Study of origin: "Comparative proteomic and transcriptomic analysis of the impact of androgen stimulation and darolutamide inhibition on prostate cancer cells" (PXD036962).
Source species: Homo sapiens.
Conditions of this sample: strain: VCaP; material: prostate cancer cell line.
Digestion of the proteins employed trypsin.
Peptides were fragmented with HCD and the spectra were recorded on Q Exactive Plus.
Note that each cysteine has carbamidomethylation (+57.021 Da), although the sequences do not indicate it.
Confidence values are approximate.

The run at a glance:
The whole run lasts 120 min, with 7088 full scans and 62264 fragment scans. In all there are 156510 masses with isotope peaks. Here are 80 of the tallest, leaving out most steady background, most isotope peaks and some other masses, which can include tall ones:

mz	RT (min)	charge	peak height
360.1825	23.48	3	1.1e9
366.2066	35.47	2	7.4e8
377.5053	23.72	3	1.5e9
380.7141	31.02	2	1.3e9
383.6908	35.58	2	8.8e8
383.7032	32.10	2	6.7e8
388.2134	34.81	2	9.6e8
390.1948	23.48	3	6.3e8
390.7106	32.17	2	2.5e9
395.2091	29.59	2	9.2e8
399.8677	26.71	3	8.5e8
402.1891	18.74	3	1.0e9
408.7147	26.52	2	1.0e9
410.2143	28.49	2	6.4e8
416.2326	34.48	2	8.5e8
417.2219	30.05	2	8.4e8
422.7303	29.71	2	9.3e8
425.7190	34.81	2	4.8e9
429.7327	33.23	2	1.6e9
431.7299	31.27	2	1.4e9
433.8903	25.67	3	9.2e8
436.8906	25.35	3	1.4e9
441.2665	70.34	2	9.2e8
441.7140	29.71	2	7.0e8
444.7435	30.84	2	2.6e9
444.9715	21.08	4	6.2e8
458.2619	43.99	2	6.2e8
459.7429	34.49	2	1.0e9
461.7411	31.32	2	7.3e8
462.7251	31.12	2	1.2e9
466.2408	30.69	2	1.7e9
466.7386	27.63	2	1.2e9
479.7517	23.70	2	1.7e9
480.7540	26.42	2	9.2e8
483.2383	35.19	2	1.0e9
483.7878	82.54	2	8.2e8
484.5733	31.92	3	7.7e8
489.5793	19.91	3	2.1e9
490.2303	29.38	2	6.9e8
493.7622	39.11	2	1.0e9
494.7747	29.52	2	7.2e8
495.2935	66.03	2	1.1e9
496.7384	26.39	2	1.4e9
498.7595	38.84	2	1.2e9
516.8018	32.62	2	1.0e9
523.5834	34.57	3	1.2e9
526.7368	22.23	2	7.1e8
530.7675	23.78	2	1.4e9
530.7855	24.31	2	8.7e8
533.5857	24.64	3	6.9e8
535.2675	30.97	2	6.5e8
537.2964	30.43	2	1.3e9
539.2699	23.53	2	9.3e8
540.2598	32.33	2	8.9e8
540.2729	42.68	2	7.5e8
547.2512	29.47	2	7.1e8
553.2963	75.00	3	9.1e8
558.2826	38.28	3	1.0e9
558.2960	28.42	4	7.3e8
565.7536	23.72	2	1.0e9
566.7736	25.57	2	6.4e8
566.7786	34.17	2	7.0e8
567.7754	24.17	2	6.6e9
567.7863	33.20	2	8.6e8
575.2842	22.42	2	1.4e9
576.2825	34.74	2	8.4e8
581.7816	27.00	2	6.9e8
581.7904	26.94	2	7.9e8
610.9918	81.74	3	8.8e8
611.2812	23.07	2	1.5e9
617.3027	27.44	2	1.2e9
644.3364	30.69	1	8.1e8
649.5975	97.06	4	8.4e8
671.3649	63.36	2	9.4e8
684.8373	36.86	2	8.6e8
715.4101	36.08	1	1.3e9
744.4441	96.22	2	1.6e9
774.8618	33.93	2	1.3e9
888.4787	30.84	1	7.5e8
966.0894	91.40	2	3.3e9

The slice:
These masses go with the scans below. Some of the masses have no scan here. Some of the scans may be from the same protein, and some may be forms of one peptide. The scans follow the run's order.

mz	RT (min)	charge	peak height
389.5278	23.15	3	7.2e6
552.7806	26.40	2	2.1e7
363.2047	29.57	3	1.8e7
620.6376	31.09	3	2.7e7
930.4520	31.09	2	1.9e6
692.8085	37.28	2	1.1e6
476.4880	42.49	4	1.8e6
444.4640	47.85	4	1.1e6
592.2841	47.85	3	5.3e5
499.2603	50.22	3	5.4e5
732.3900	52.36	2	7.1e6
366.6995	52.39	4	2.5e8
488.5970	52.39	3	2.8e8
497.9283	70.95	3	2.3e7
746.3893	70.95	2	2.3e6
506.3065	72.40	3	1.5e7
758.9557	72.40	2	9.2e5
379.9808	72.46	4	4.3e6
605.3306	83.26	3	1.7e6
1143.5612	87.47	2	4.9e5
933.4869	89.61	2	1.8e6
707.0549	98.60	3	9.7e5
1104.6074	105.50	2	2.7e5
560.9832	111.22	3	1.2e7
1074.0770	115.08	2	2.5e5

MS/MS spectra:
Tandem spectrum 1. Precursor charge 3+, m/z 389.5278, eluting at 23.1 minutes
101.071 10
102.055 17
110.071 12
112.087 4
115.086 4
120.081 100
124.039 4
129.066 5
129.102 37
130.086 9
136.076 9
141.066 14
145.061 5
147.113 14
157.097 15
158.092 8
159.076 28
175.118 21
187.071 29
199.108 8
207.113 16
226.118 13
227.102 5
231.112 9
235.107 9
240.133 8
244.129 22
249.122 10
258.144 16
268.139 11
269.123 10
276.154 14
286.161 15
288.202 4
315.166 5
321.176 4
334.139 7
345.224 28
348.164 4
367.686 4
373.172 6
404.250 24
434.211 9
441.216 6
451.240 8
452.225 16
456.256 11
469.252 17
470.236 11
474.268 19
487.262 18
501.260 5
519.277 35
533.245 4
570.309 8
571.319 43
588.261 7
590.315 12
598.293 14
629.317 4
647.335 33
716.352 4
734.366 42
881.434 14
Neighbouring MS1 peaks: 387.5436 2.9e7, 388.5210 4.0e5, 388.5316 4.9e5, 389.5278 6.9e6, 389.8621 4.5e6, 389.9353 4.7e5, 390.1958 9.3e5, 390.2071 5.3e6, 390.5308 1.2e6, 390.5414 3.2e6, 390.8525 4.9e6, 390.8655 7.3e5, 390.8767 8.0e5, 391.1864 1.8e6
Sequence: VGEFSGAN[Deamidated]KEK
Estimated confidence: almost certain, 99%
Ion assignments: [(120.081, "immonium F"), (734.366, "y7"), (129.102, "a2"), (519.277, "y4"), (647.335, "y6"), (187.071, "int(GE)"), (159.076, "int(GE-CO)"), (404.250, "y3"), (244.129, "int(N[Deamidated]K)"), (102.055, "immonium E"), (207.113, "int(FS-CO)"), (258.144, "a3"), (157.097, "b2"), (276.154, "y2"), (881.434, "y8"), (147.113, "y1"), (590.315, "y5"), (101.071, "int(GA-CO)"), (130.086, "y1-NH3"), (235.107, "int(FS)"), (334.139, "int(GEF)"), (373.172, "int(N[Deamidated]KE)"), (315.166, "y6-H2O++"), (145.061, "int(SG)"), (129.066, "int(GA)"), (367.686, "y7++"), (716.352, "y7-H2O")]

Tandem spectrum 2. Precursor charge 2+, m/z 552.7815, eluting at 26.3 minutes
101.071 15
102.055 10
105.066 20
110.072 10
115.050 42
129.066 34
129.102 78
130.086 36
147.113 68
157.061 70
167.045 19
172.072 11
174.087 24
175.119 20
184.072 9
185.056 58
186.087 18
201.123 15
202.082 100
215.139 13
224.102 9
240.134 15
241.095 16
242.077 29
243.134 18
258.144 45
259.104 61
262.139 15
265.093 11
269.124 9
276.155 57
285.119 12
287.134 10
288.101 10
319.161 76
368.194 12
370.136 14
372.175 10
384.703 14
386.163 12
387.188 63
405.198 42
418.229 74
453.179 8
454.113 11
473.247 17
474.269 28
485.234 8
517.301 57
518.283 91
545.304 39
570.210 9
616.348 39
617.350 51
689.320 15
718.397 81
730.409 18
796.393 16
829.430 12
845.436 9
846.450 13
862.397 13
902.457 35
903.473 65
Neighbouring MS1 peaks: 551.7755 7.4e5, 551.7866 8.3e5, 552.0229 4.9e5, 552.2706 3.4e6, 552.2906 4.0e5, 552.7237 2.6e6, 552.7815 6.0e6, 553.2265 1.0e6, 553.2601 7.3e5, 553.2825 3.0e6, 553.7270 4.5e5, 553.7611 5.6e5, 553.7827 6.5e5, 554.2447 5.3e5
Sequence: SNGQTVIEEK
Estimated confidence: almost certain, 99%
Ion assignments: [(202.082, "b2"), (518.283, "y4"), (718.397, "y6"), (129.102, "y1-H2O"), (147.113, "y1"), (903.473, "y8"), (387.188, "y3-H2O"), (259.104, "b3"), (185.056, "b2-NH3"), (276.155, "y2"), (617.350, "y5"), (258.144, "y2-H2O"), (405.198, "y3"), (130.086, "y1-NH3"), (242.077, "b3-NH3"), (174.087, "a2"), (243.134, "int(IE)"), (186.087, "int(GQ)"), (241.095, "b3-H2O"), (201.123, "int(TV)"), (101.071, "immonium Q"), (370.136, "b4-NH3"), (846.450, "y7"), (215.139, "int(IE-CO)"), (829.430, "y7-NH3"), (172.072, "int(NG)"), (372.175, "int(IEE)"), (102.055, "immonium E"), (287.134, "int(GQT)"), (269.124, "int(GQT-H2O)"), (184.072, "b2-H2O")]

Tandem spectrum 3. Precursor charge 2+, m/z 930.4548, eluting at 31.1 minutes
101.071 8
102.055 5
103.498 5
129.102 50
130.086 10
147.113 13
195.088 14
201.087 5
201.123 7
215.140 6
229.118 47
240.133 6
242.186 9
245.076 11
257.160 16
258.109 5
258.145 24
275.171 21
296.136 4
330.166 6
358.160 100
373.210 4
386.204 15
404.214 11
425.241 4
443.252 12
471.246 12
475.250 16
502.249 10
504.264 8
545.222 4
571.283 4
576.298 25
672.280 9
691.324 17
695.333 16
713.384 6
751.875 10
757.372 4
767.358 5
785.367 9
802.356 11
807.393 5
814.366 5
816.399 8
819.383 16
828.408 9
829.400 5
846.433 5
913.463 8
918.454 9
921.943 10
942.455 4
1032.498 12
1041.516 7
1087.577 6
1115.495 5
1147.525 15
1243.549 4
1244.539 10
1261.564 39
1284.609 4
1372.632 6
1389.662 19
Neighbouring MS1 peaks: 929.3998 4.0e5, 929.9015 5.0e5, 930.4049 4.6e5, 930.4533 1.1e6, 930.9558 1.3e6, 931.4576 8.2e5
Sequence: IDEIKNDNVQDTAEQK
Estimated confidence: almost certain, 99%
Ion assignments: [(358.160, "b3"), (129.102, "y1-H2O"), (229.118, "b2"), (1261.564, "y11"), (576.298, "y5"), (258.145, "y2-NH3"), (275.171, "y2"), (1389.662, "y12"), (691.324, "y6"), (257.160, "y2-H2O"), (475.250, "y4"), (695.333, "y12++"), (819.383, "y7"), (386.204, "y3-H2O"), (1147.525, "y10"), (147.113, "y1"), (1032.498, "y9"), (471.246, "b4"), (443.252, "a4"), (245.076, "int(DE)"), (802.356, "y7-NH3"), (404.214, "y3"), (1244.539, "y11-NH3"), (751.875, "y13++"), (921.943, "precursor-NH3++"), (130.086, "y1-NH3"), (828.408, "b7"), (242.186, "int(IK)"), (918.454, "y8"), (816.399, "y14++"), (101.071, "immonium Q"), (201.123, "a2"), (1041.516, "b9"), (713.384, "b6"), (1372.632, "y12-NH3"), (330.166, "a3"), (258.109, "int(EQ)"), (807.393, "y14-H2O++"), (201.087, "int(AE)"), (102.055, "immonium E"), (1284.609, "b11"), (1243.549, "y11-H2O"), (942.455, "b8")]

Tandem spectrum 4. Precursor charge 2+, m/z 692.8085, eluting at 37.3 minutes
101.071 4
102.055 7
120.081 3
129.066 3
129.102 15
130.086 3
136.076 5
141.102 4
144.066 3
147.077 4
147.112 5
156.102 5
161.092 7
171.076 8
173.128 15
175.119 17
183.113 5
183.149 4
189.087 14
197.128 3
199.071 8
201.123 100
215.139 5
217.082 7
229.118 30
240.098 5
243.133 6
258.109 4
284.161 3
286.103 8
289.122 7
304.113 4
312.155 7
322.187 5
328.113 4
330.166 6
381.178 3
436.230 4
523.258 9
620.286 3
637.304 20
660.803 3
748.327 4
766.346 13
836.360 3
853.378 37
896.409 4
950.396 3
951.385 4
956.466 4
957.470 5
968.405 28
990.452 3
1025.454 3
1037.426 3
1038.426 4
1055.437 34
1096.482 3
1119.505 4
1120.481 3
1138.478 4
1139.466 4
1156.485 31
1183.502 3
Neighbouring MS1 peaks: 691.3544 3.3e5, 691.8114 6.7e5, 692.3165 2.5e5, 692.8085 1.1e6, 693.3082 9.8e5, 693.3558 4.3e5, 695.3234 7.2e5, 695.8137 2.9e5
Sequence: DITSDSENSNFR
Estimated confidence: highly likely, 90%
Ion assignments: [(201.123, "a2"), (853.378, "y7"), (1055.437, "y9"), (1156.485, "y10"), (229.118, "b2"), (968.405, "y8"), (637.304, "y5"), (175.119, "y1"), (189.087, "int(TS)"), (766.346, "y6"), (523.258, "y4"), (199.071, "int(SE-H2O)"), (171.076, "int(TS-H2O)"), (286.103, "int(TSD-H2O)"), (161.092, "int(TS-CO)"), (217.082, "int(SE)"), (102.055, "immonium E"), (312.155, "b3-H2O"), (330.166, "b3"), (322.187, "y2"), (215.139, "int(IT)"), (304.113, "int(TSD)"), (436.230, "y3"), (1138.478, "y10-H2O"), (951.385, "y8-NH3"), (1038.426, "y9-H2O isotope"), (1139.466, "y10-NH3"), (120.081, "immonium F"), (1037.426, "y9-H2O"), (197.128, "int(IT-H2O)"), (950.396, "y8-H2O")]

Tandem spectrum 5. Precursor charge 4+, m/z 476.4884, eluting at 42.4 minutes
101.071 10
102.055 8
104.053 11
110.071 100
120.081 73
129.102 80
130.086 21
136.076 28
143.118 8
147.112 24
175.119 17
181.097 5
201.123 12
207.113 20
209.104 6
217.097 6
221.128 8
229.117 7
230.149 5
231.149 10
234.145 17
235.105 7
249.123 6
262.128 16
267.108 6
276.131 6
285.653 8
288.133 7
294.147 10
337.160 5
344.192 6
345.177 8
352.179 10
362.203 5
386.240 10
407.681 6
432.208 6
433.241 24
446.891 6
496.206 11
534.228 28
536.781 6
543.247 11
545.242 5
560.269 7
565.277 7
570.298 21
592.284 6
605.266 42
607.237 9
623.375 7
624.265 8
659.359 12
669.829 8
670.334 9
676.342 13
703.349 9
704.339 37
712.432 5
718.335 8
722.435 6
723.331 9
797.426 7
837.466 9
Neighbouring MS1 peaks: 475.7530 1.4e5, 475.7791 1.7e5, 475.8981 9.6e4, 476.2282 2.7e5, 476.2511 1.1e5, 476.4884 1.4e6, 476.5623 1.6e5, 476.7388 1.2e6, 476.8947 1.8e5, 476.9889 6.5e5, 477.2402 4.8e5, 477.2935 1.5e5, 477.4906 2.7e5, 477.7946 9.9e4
Sequence: KFSAMHEFQNLHAQSK
Estimated confidence: almost certain, 99%
Ion assignments: [(110.071, "immonium H"), (129.102, "y1-H2O"), (120.081, "immonium F"), (147.112, "y1"), (433.241, "y4"), (570.298, "y5"), (130.086, "y1-NH3"), (234.145, "y2"), (104.053, "immonium M"), (101.071, "immonium Q"), (670.334, "y11++ isotope"), (102.055, "immonium E"), (345.177, "y3-NH3"), (285.653, "y5++"), (669.829, "y11++"), (797.426, "y7"), (565.277, "b5"), (344.192, "y3-H2O"), (536.781, "y9++"), (446.891, "y11+++"), (407.681, "b7-NH3++"), (592.284, "y15+++"), (337.160, "int(HAQ)"), (545.242, "b9-NH3++"), (362.203, "y3")]

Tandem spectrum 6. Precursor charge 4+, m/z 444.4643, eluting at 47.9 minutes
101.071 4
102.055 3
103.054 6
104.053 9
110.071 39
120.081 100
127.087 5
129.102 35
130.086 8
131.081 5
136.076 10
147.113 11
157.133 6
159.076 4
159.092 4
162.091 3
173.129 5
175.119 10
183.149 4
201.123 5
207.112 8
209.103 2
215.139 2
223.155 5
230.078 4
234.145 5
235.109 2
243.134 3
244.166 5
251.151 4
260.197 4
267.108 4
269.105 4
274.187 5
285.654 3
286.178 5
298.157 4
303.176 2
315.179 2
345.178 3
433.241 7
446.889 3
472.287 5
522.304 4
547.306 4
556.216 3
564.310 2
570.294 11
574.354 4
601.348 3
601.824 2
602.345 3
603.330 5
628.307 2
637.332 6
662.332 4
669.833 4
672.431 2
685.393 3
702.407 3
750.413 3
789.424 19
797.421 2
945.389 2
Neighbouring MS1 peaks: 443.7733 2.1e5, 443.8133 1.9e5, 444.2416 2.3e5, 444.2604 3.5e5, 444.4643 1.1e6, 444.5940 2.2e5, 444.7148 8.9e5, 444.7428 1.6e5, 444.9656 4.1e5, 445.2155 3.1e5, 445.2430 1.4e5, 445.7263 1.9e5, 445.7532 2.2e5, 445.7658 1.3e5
Compared with scan 5, this peptide measures about 128.10 Da lighter. The peaks in common include scan 5's y1, y2, y4, y5, y5++, y7, y11++ and y11+++.
Sequence: FSAMHEFQNLHAQSK
Estimated confidence: almost certain, 99%
Ion assignments: [(120.081, "immonium F"), (110.071, "immonium H"), (129.102, "y1-H2O"), (570.294, "y5"), (147.113, "y1"), (104.053, "immonium M"), (130.086, "y1-NH3"), (207.112, "a2"), (433.241, "y4"), (223.155, "int(LH-CO)"), (131.081, "int(SA-CO)"), (234.145, "y2"), (101.071, "immonium Q"), (251.151, "int(LH)"), (669.833, "y11++"), (267.108, "int(HE)"), (269.105, "int(MH)"), (159.076, "int(SA)"), (285.654, "y5++"), (102.055, "immonium E"), (345.178, "y3-NH3"), (446.889, "y11+++"), (797.421, "y7"), (209.103, "int(HA)"), (235.109, "b2")]

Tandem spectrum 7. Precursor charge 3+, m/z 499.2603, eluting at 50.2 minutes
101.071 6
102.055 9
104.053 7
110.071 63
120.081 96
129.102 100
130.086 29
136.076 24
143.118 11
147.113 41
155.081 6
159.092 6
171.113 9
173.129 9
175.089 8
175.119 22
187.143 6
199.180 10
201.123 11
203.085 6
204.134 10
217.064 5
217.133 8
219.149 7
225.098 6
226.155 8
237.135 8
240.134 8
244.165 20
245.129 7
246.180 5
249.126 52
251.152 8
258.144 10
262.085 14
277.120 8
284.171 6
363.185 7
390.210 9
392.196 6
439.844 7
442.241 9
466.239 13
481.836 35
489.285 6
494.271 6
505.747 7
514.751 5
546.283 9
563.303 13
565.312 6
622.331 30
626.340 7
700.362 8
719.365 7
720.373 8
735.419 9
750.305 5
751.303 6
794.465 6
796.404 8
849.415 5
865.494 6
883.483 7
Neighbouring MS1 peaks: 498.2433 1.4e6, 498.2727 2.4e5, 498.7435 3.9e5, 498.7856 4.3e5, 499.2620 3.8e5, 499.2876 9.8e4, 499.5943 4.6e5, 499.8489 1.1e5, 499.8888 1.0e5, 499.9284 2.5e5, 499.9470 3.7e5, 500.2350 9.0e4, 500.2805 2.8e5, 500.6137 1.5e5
Sequence: M[Dioxidation]IKPFFHSLSEK
Estimated confidence: highly likely, 85%
Alternatives: anything else (less likely, 15%)
Ion assignments: [(129.102, "y1-H2O"), (120.081, "immonium F"), (110.071, "immonium H"), (249.126, "a2"), (147.113, "y1"), (130.086, "y1-NH3"), (563.303, "y5"), (258.144, "y2-H2O"), (102.055, "immonium E"), (546.283, "y9++"), (796.404, "b6"), (700.362, "y6"), (277.120, "b2"), (363.185, "y3"), (104.053, "immonium M"), (392.196, "int(PFF)")]

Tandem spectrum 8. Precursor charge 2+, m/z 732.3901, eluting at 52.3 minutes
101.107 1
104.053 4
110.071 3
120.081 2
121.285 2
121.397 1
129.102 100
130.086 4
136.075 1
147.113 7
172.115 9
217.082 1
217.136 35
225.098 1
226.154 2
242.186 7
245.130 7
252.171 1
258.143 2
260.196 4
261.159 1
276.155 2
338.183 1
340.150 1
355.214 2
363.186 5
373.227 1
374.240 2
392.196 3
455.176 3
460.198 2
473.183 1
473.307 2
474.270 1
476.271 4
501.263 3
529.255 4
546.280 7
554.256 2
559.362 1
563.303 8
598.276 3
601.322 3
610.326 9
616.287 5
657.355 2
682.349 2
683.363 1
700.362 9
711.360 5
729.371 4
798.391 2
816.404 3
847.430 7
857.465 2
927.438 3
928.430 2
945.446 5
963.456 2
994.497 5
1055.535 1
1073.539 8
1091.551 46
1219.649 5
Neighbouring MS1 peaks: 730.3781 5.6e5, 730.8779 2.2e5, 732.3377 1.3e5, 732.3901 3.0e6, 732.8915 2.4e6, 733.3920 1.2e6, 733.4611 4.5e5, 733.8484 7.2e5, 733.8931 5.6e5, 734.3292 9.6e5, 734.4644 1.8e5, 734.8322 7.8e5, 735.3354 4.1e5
Against scan 7, the neutral mass is about 31.99 Da lighter. Recurring here: scan 7's y1, y3, y5, y6 and y9++. Shifted by that mass: scan 7's b2 to 245.130.
Sequence: MIKPFFHSLSEK
Estimated confidence: almost certain, 99%
Ion assignments: [(129.102, "y1-H2O"), (1091.551, "y9"), (217.136, "a2"), (610.326, "y10++"), (700.362, "y6"), (563.303, "y5"), (1073.539, "y9-H2O"), (147.113, "y1"), (245.130, "b2"), (847.430, "y7"), (546.280, "y9++"), (242.186, "int(IK)"), (994.497, "y8"), (1219.649, "y10"), (363.186, "y3"), (616.287, "int(PFFHS)"), (104.053, "immonium M"), (729.371, "int(PFFHSL)"), (529.255, "int(PFFH)"), (476.271, "y4"), (130.086, "y1-NH3"), (110.071, "immonium H"), (601.322, "y10-H2O++"), (392.196, "int(PFF)"), (258.143, "y2-H2O"), (226.154, "int(KP)"), (276.155, "y2"), (120.081, "immonium F"), (682.349, "y6-H2O"), (355.214, "b3-H2O"), (101.107, "immonium K"), (373.227, "b3"), (217.082, "int(SE)"), (338.183, "int(HSL)"), (225.098, "int(HS)")]

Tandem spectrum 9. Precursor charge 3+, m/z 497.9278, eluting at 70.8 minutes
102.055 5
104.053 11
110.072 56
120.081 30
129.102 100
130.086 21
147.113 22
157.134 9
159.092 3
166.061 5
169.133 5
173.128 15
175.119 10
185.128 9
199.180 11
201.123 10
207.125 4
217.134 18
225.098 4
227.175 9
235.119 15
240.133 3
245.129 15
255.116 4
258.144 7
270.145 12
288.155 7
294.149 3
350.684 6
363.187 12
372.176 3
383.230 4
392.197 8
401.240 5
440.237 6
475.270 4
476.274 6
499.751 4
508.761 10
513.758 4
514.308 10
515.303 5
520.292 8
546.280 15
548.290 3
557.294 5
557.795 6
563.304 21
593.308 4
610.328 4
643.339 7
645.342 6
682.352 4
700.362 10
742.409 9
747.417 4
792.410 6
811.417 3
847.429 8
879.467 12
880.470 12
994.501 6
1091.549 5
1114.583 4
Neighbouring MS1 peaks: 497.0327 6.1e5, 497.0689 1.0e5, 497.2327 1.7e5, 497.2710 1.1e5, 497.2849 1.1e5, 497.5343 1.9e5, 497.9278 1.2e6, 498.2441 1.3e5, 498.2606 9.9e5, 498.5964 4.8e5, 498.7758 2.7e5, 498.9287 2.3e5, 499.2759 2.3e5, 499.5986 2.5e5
Relative to scan 8, this peptide measures about 28.00 Da heavier. Recurring here: that scan's y4, y5, y6, y7, y8, y9, y9++ and y10++.
Sequence: [Formyl]-MIKPFFHSLSEK
Estimated confidence: highly likely, 85%
Alternatives: anything else (less likely, 15%)
Ion assignments: [(129.102, "y1-H2O"), (110.072, "immonium H"), (120.081, "immonium F"), (147.113, "y1"), (130.086, "y1-NH3"), (563.304, "y5"), (546.280, "y9++"), (245.129, "a2"), (173.128, "int(SL-CO)"), (270.145, "int(SLS-H2O)"), (363.187, "y3"), (104.053, "immonium M"), (700.362, "y6"), (201.123, "int(SL)"), (847.429, "y7"), (392.197, "int(PFF)"), (520.292, "int(KPFF)"), (288.155, "int(SLS)"), (258.144, "y2-H2O"), (476.274, "y4"), (792.410, "b6"), (994.501, "y8"), (645.342, "b5"), (350.684, "y6++"), (1091.549, "y9"), (102.055, "immonium E"), (682.352, "y6-H2O"), (255.116, "b2-H2O"), (499.751, "b8-H2O++"), (225.098, "int(HS)"), (610.328, "y10++")]

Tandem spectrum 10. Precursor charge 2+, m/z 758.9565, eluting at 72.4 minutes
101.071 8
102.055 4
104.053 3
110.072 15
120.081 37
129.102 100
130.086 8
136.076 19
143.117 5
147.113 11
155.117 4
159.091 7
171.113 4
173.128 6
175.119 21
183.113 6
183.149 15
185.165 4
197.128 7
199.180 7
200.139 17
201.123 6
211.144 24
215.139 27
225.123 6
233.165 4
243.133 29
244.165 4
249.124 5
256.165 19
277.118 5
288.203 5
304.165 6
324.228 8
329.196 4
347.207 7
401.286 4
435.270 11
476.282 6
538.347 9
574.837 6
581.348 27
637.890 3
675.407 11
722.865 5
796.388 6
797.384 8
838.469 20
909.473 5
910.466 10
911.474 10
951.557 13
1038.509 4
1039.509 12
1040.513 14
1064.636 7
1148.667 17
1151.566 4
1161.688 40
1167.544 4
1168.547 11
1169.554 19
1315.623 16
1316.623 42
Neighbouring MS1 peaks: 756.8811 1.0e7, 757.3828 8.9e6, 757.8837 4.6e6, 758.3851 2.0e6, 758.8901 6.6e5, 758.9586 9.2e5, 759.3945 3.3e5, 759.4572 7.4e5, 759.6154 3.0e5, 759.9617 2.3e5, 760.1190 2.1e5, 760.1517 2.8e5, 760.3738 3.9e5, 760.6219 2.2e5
Sequence: ELLPLIYHHLLR
Estimated confidence: almost certain, 99%
Ion assignments: [(1161.688, "y9"), (243.133, "b2"), (215.139, "a2"), (581.348, "y9++"), (175.119, "y1"), (838.469, "y6"), (136.076, "immonium Y"), (110.072, "immonium H"), (951.557, "y7"), (675.407, "y5"), (538.347, "y4"), (324.228, "int(LLP)"), (1064.636, "y8"), (476.282, "y7++"), (225.123, "b2-H2O"), (288.203, "y2"), (102.055, "a1"), (401.286, "y3"), (637.890, "y10++")]

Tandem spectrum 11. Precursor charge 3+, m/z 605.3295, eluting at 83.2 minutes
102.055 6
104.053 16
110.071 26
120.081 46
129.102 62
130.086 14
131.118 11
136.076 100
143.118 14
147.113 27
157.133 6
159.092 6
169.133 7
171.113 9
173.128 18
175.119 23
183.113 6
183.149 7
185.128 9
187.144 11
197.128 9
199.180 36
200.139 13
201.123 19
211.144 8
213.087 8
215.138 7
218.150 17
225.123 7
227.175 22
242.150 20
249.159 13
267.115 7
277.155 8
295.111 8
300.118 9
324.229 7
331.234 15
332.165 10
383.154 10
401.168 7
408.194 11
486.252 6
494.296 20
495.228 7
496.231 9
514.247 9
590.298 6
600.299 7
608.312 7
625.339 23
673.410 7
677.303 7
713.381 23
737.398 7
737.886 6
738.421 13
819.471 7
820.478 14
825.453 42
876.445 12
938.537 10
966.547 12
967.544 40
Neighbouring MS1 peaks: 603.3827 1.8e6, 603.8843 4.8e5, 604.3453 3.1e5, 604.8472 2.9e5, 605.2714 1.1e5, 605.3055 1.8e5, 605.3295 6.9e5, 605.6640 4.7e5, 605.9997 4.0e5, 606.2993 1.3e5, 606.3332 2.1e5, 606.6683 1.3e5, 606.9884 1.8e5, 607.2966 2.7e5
Sequence: AKPDSTLYLSLMYLAK
Estimated confidence: almost certain, 99%
Ion assignments: [(136.076, "immonium Y"), (129.102, "y1-H2O"), (825.453, "y7"), (147.113, "y1"), (625.339, "y5"), (713.381, "b7"), (494.296, "y4"), (201.123, "y2-NH3"), (218.150, "y2"), (104.053, "immonium M"), (331.234, "y3"), (130.086, "y1-NH3"), (738.421, "y6"), (200.139, "b2"), (876.445, "b8"), (408.194, "int(LMY)"), (938.537, "y8"), (332.165, "int(SLM)"), (514.247, "int(PDSTL)"), (300.118, "int(PDS)"), (401.168, "int(PDST)"), (495.228, "int(SLMY)"), (608.312, "y5-NH3"), (600.299, "b6"), (183.113, "b2-NH3")]

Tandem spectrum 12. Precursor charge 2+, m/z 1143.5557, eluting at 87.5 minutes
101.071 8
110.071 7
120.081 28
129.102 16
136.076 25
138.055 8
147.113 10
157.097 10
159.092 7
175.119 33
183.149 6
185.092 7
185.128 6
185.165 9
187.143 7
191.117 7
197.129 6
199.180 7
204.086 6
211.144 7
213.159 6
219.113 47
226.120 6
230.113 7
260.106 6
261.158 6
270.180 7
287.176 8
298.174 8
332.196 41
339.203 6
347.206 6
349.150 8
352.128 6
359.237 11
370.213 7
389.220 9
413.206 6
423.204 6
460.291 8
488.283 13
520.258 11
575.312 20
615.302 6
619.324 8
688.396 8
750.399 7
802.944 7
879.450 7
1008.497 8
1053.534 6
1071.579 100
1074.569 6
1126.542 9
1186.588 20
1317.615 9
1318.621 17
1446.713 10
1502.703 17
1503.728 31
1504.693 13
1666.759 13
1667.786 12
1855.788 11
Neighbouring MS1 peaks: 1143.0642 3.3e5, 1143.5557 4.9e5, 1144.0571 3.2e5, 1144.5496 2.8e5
Sequence: AFLVGMYGQ[Deamidated]MDPSAQISEALR via the M+1 peak
Estimated confidence: highly likely, 85%
Alternatives: anything else (less likely, 15%)
Ion assignments: [(1071.579, "y10"), (219.113, "b2"), (332.196, "b3"), (175.119, "y1"), (1503.728, "y14"), (120.081, "immonium F"), (136.076, "immonium Y"), (575.312, "y5"), (1186.588, "y11"), (129.102, "int(VG-CO)"), (488.283, "b5"), (1666.759, "y15"), (359.237, "y3"), (157.097, "int(VG)"), (1446.713, "y13"), (185.165, "int(LV-CO)"), (688.396, "y6"), (101.071, "immonium Q"), (619.324, "b6"), (460.291, "a5"), (185.092, "int(PS)"), (191.117, "a2"), (270.180, "int(LVG)"), (213.159, "int(LV)"), (261.158, "int(FL)"), (185.128, "int(AL)")]

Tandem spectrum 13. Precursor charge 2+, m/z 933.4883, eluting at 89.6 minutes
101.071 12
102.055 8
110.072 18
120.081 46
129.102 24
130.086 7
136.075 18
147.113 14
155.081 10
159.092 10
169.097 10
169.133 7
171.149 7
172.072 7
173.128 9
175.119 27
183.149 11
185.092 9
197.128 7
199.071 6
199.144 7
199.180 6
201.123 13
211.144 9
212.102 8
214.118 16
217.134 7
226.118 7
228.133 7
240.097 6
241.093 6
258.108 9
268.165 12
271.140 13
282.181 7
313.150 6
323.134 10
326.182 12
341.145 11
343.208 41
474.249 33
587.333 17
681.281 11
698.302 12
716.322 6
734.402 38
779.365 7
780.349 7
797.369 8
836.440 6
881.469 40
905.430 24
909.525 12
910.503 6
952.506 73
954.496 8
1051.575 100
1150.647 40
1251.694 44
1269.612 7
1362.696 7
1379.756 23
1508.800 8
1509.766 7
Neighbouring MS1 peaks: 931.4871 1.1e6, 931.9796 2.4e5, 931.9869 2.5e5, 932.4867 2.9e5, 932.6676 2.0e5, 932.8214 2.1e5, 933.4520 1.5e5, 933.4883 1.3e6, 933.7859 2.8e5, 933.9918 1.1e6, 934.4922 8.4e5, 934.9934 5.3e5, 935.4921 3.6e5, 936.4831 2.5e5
Sequence: VNGSEQTVVAFFIMPAR
Estimated confidence: almost certain, 99%
Ion assignments: [(1051.575, "y9"), (952.506, "y8"), (120.081, "immonium F"), (1251.694, "y11"), (343.208, "y3"), (881.469, "y7"), (1150.647, "y10"), (734.402, "y6"), (474.249, "y4"), (175.119, "y1"), (1379.756, "y12"), (587.333, "y5"), (214.118, "b2"), (271.140, "b3"), (201.123, "int(TV)"), (101.071, "immonium Q"), (326.182, "y3-NH3"), (341.145, "b4-NH3"), (169.097, "int(PA)"), (258.108, "int(EQ)"), (173.128, "int(TV-CO)"), (1508.800, "y13"), (102.055, "immonium E"), (171.149, "int(VV-CO)"), (199.144, "int(VV)"), (172.072, "int(NG)"), (240.097, "int(EQ-H2O)"), (716.322, "b7")]

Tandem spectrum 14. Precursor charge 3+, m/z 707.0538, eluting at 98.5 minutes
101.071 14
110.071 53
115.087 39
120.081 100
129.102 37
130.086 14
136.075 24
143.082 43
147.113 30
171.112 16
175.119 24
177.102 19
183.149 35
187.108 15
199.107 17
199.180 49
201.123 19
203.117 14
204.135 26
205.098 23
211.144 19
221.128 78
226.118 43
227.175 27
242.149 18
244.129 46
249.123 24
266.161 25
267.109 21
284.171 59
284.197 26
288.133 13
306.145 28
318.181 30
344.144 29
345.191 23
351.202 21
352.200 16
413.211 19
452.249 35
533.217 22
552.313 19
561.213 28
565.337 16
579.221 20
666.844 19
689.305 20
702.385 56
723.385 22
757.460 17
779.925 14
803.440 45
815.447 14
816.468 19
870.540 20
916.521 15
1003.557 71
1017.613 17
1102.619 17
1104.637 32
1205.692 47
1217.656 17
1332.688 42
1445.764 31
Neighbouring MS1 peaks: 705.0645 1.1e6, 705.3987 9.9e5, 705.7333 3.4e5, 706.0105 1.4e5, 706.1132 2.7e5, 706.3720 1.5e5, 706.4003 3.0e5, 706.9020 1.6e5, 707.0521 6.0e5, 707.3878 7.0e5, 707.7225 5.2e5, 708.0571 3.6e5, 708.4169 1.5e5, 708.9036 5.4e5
Sequence: AATFGLILDDVSLTHLTFGK
Estimated confidence: almost certain, 99%
Ion assignments: [(120.081, "immonium F"), (221.128, "int(TF-CO)"), (1003.557, "y9"), (702.385, "y6"), (110.071, "immonium H"), (199.180, "int(LI-CO)"), (244.129, "b3"), (803.440, "y7"), (143.082, "b2"), (226.118, "b3-H2O"), (1332.688, "y12"), (115.087, "a2"), (129.102, "y1-H2O"), (452.249, "y4"), (1445.764, "y13"), (147.113, "y1"), (318.181, "int(FGL)"), (344.144, "int(LDD)"), (306.145, "int(TFG)"), (227.175, "int(LI)"), (204.135, "y2"), (284.197, "int(GLI)"), (249.123, "int(TF)"), (205.098, "int(FG)"), (723.385, "y13++"), (351.202, "y3"), (666.844, "y12++"), (177.102, "int(FG-CO)"), (201.123, "int(SL)"), (1102.619, "y10"), (1217.656, "y11"), (171.112, "int(GL)"), (352.200, "int(LTH)"), (565.337, "y5"), (187.108, "y2-NH3"), (916.521, "y8"), (130.086, "y1-NH3"), (779.925, "y14++"), (288.133, "int(TFG-H2O)")]

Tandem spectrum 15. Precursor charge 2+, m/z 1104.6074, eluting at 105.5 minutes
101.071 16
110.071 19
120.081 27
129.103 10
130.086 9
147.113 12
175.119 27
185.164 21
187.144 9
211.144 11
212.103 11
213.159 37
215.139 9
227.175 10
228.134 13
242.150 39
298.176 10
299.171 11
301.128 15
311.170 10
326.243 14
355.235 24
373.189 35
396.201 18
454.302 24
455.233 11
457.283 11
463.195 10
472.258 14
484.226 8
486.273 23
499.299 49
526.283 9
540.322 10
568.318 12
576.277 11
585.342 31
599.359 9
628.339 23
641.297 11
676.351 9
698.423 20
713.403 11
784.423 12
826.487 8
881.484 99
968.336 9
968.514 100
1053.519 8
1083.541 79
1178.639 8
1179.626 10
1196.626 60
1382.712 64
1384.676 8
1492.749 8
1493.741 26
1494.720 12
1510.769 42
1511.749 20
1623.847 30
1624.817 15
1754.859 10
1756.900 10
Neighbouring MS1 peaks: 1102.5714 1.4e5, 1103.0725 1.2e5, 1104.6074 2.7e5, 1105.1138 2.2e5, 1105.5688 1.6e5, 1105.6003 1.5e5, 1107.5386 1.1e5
Sequence: VLLQMLQWLDSPGVEGGPLR
Estimated confidence: highly likely, 90%
Ion assignments: [(968.514, "y10"), (881.484, "y9"), (1083.541, "y11"), (1382.712, "y13"), (1196.626, "y12"), (499.299, "y5"), (1510.769, "y14"), (242.150, "int(LQ)"), (213.159, "b2"), (373.189, "int(LQM)"), (585.342, "b5"), (1623.847, "y15"), (175.119, "y1"), (1493.741, "y14-NH3"), (454.302, "b4"), (355.235, "int(LLQ)"), (628.339, "y6"), (486.273, "int(LLQM)"), (185.164, "a2"), (698.423, "b6"), (101.071, "immonium Q"), (326.243, "b3"), (784.423, "y8"), (568.318, "b5-NH3"), (212.103, "int(GGP)"), (211.144, "int(PL)"), (227.175, "int(LL)"), (826.487, "b7"), (1492.749, "y14-H2O")]

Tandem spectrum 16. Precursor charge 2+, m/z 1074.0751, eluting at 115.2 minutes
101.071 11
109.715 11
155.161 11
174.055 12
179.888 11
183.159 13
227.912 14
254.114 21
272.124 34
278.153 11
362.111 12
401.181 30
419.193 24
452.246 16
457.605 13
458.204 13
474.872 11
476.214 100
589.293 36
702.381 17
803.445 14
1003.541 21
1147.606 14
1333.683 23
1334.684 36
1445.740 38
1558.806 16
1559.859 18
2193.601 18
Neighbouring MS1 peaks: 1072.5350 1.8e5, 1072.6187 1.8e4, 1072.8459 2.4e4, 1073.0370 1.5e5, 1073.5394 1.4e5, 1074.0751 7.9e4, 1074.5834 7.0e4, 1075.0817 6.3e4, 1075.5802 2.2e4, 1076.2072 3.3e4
Sequence: [Formyl]-AATFGLILDDVSLTHLTFGK
Estimated confidence: about even, 40%
Alternatives: anything else (about even, 60%)
Ion assignments: [(476.214, "b5"), (1445.740, "b14"), (589.293, "b6"), (272.124, "b3"), (401.181, "b4-H2O"), (419.193, "b4"), (254.114, "b3-H2O"), (1003.541, "y9"), (702.381, "b7"), (452.246, "y4"), (803.445, "y7"), (458.204, "b5-H2O")]

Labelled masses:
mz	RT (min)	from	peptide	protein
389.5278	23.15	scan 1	VGEFSGAN[Deamidated]KEK	TXN
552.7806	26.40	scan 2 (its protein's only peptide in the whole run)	SNGQTVIEEK	ARHGEF7 (or a close relative) (rests on one peptide)
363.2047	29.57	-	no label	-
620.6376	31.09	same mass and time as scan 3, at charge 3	IDEIKNDNVQDTAEQK	FAS
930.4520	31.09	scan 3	IDEIKNDNVQDTAEQK	FAS
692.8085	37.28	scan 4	DITSDSENSNFR	FAS
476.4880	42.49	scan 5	KFSAMHEFQNLHAQSK	GYS1
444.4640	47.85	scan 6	FSAMHEFQNLHAQSK	GYS1
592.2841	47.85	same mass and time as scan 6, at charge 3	FSAMHEFQNLHAQSK	GYS1
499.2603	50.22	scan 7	M[Dioxidation]IKPFFHSLSEK	TXN
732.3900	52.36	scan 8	MIKPFFHSLSEK	TXN
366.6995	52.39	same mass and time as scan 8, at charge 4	MIKPFFHSLSEK	TXN
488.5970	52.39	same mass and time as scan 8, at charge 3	MIKPFFHSLSEK	TXN
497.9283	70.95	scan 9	[Formyl]-MIKPFFHSLSEK	TXN
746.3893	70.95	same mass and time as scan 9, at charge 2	[Formyl]-MIKPFFHSLSEK	TXN
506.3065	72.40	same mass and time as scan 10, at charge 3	ELLPLIYHHLLR	TCOF1
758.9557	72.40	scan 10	ELLPLIYHHLLR	TCOF1
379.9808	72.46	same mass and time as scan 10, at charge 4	ELLPLIYHHLLR	TCOF1
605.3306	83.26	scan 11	AKPDSTLYLSLMYLAK	INTS1
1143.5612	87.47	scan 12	AFLVGMYGQ[Deamidated]MDPSAQISEALR via the M+1 peak	INTS1
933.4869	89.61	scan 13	VNGSEQTVVAFFIMPAR	GYS1
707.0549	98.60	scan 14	AATFGLILDDVSLTHLTFGK	PHB1
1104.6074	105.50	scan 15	VLLQMLQWLDSPGVEGGPLR	INTS1
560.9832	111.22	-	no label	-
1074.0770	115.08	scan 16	[Formyl]-AATFGLILDDVSLTHLTFGK (only a guess)	PHB1, if the peptide is right

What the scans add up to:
- Scans 1, 7, 8 and 9: 2 peptides of Thioredoxin (TXN, P10599). These scans cover residues 37-48 and 86-96 of its 105 residues.
- Scans 3 and 4: 2 peptides of Tumor necrosis factor receptor superfamily member 6 (FAS, P25445). These scans cover residues 259-274 and 317-328 of its 335 residues.
- Scans 5, 6 and 13: 3 peptides of Glycogen [starch] synthase, muscle (GYS1, P13807). These scans cover residues 286-301 and 355-371 of its 737 residues.
- Scans 11, 12 and 15: 3 peptides of Integrator complex subunit 1 (INTS1, Q8N201). These scans cover residues 154-169, 1459-1478 and 2162-2182 of its 2190 residues.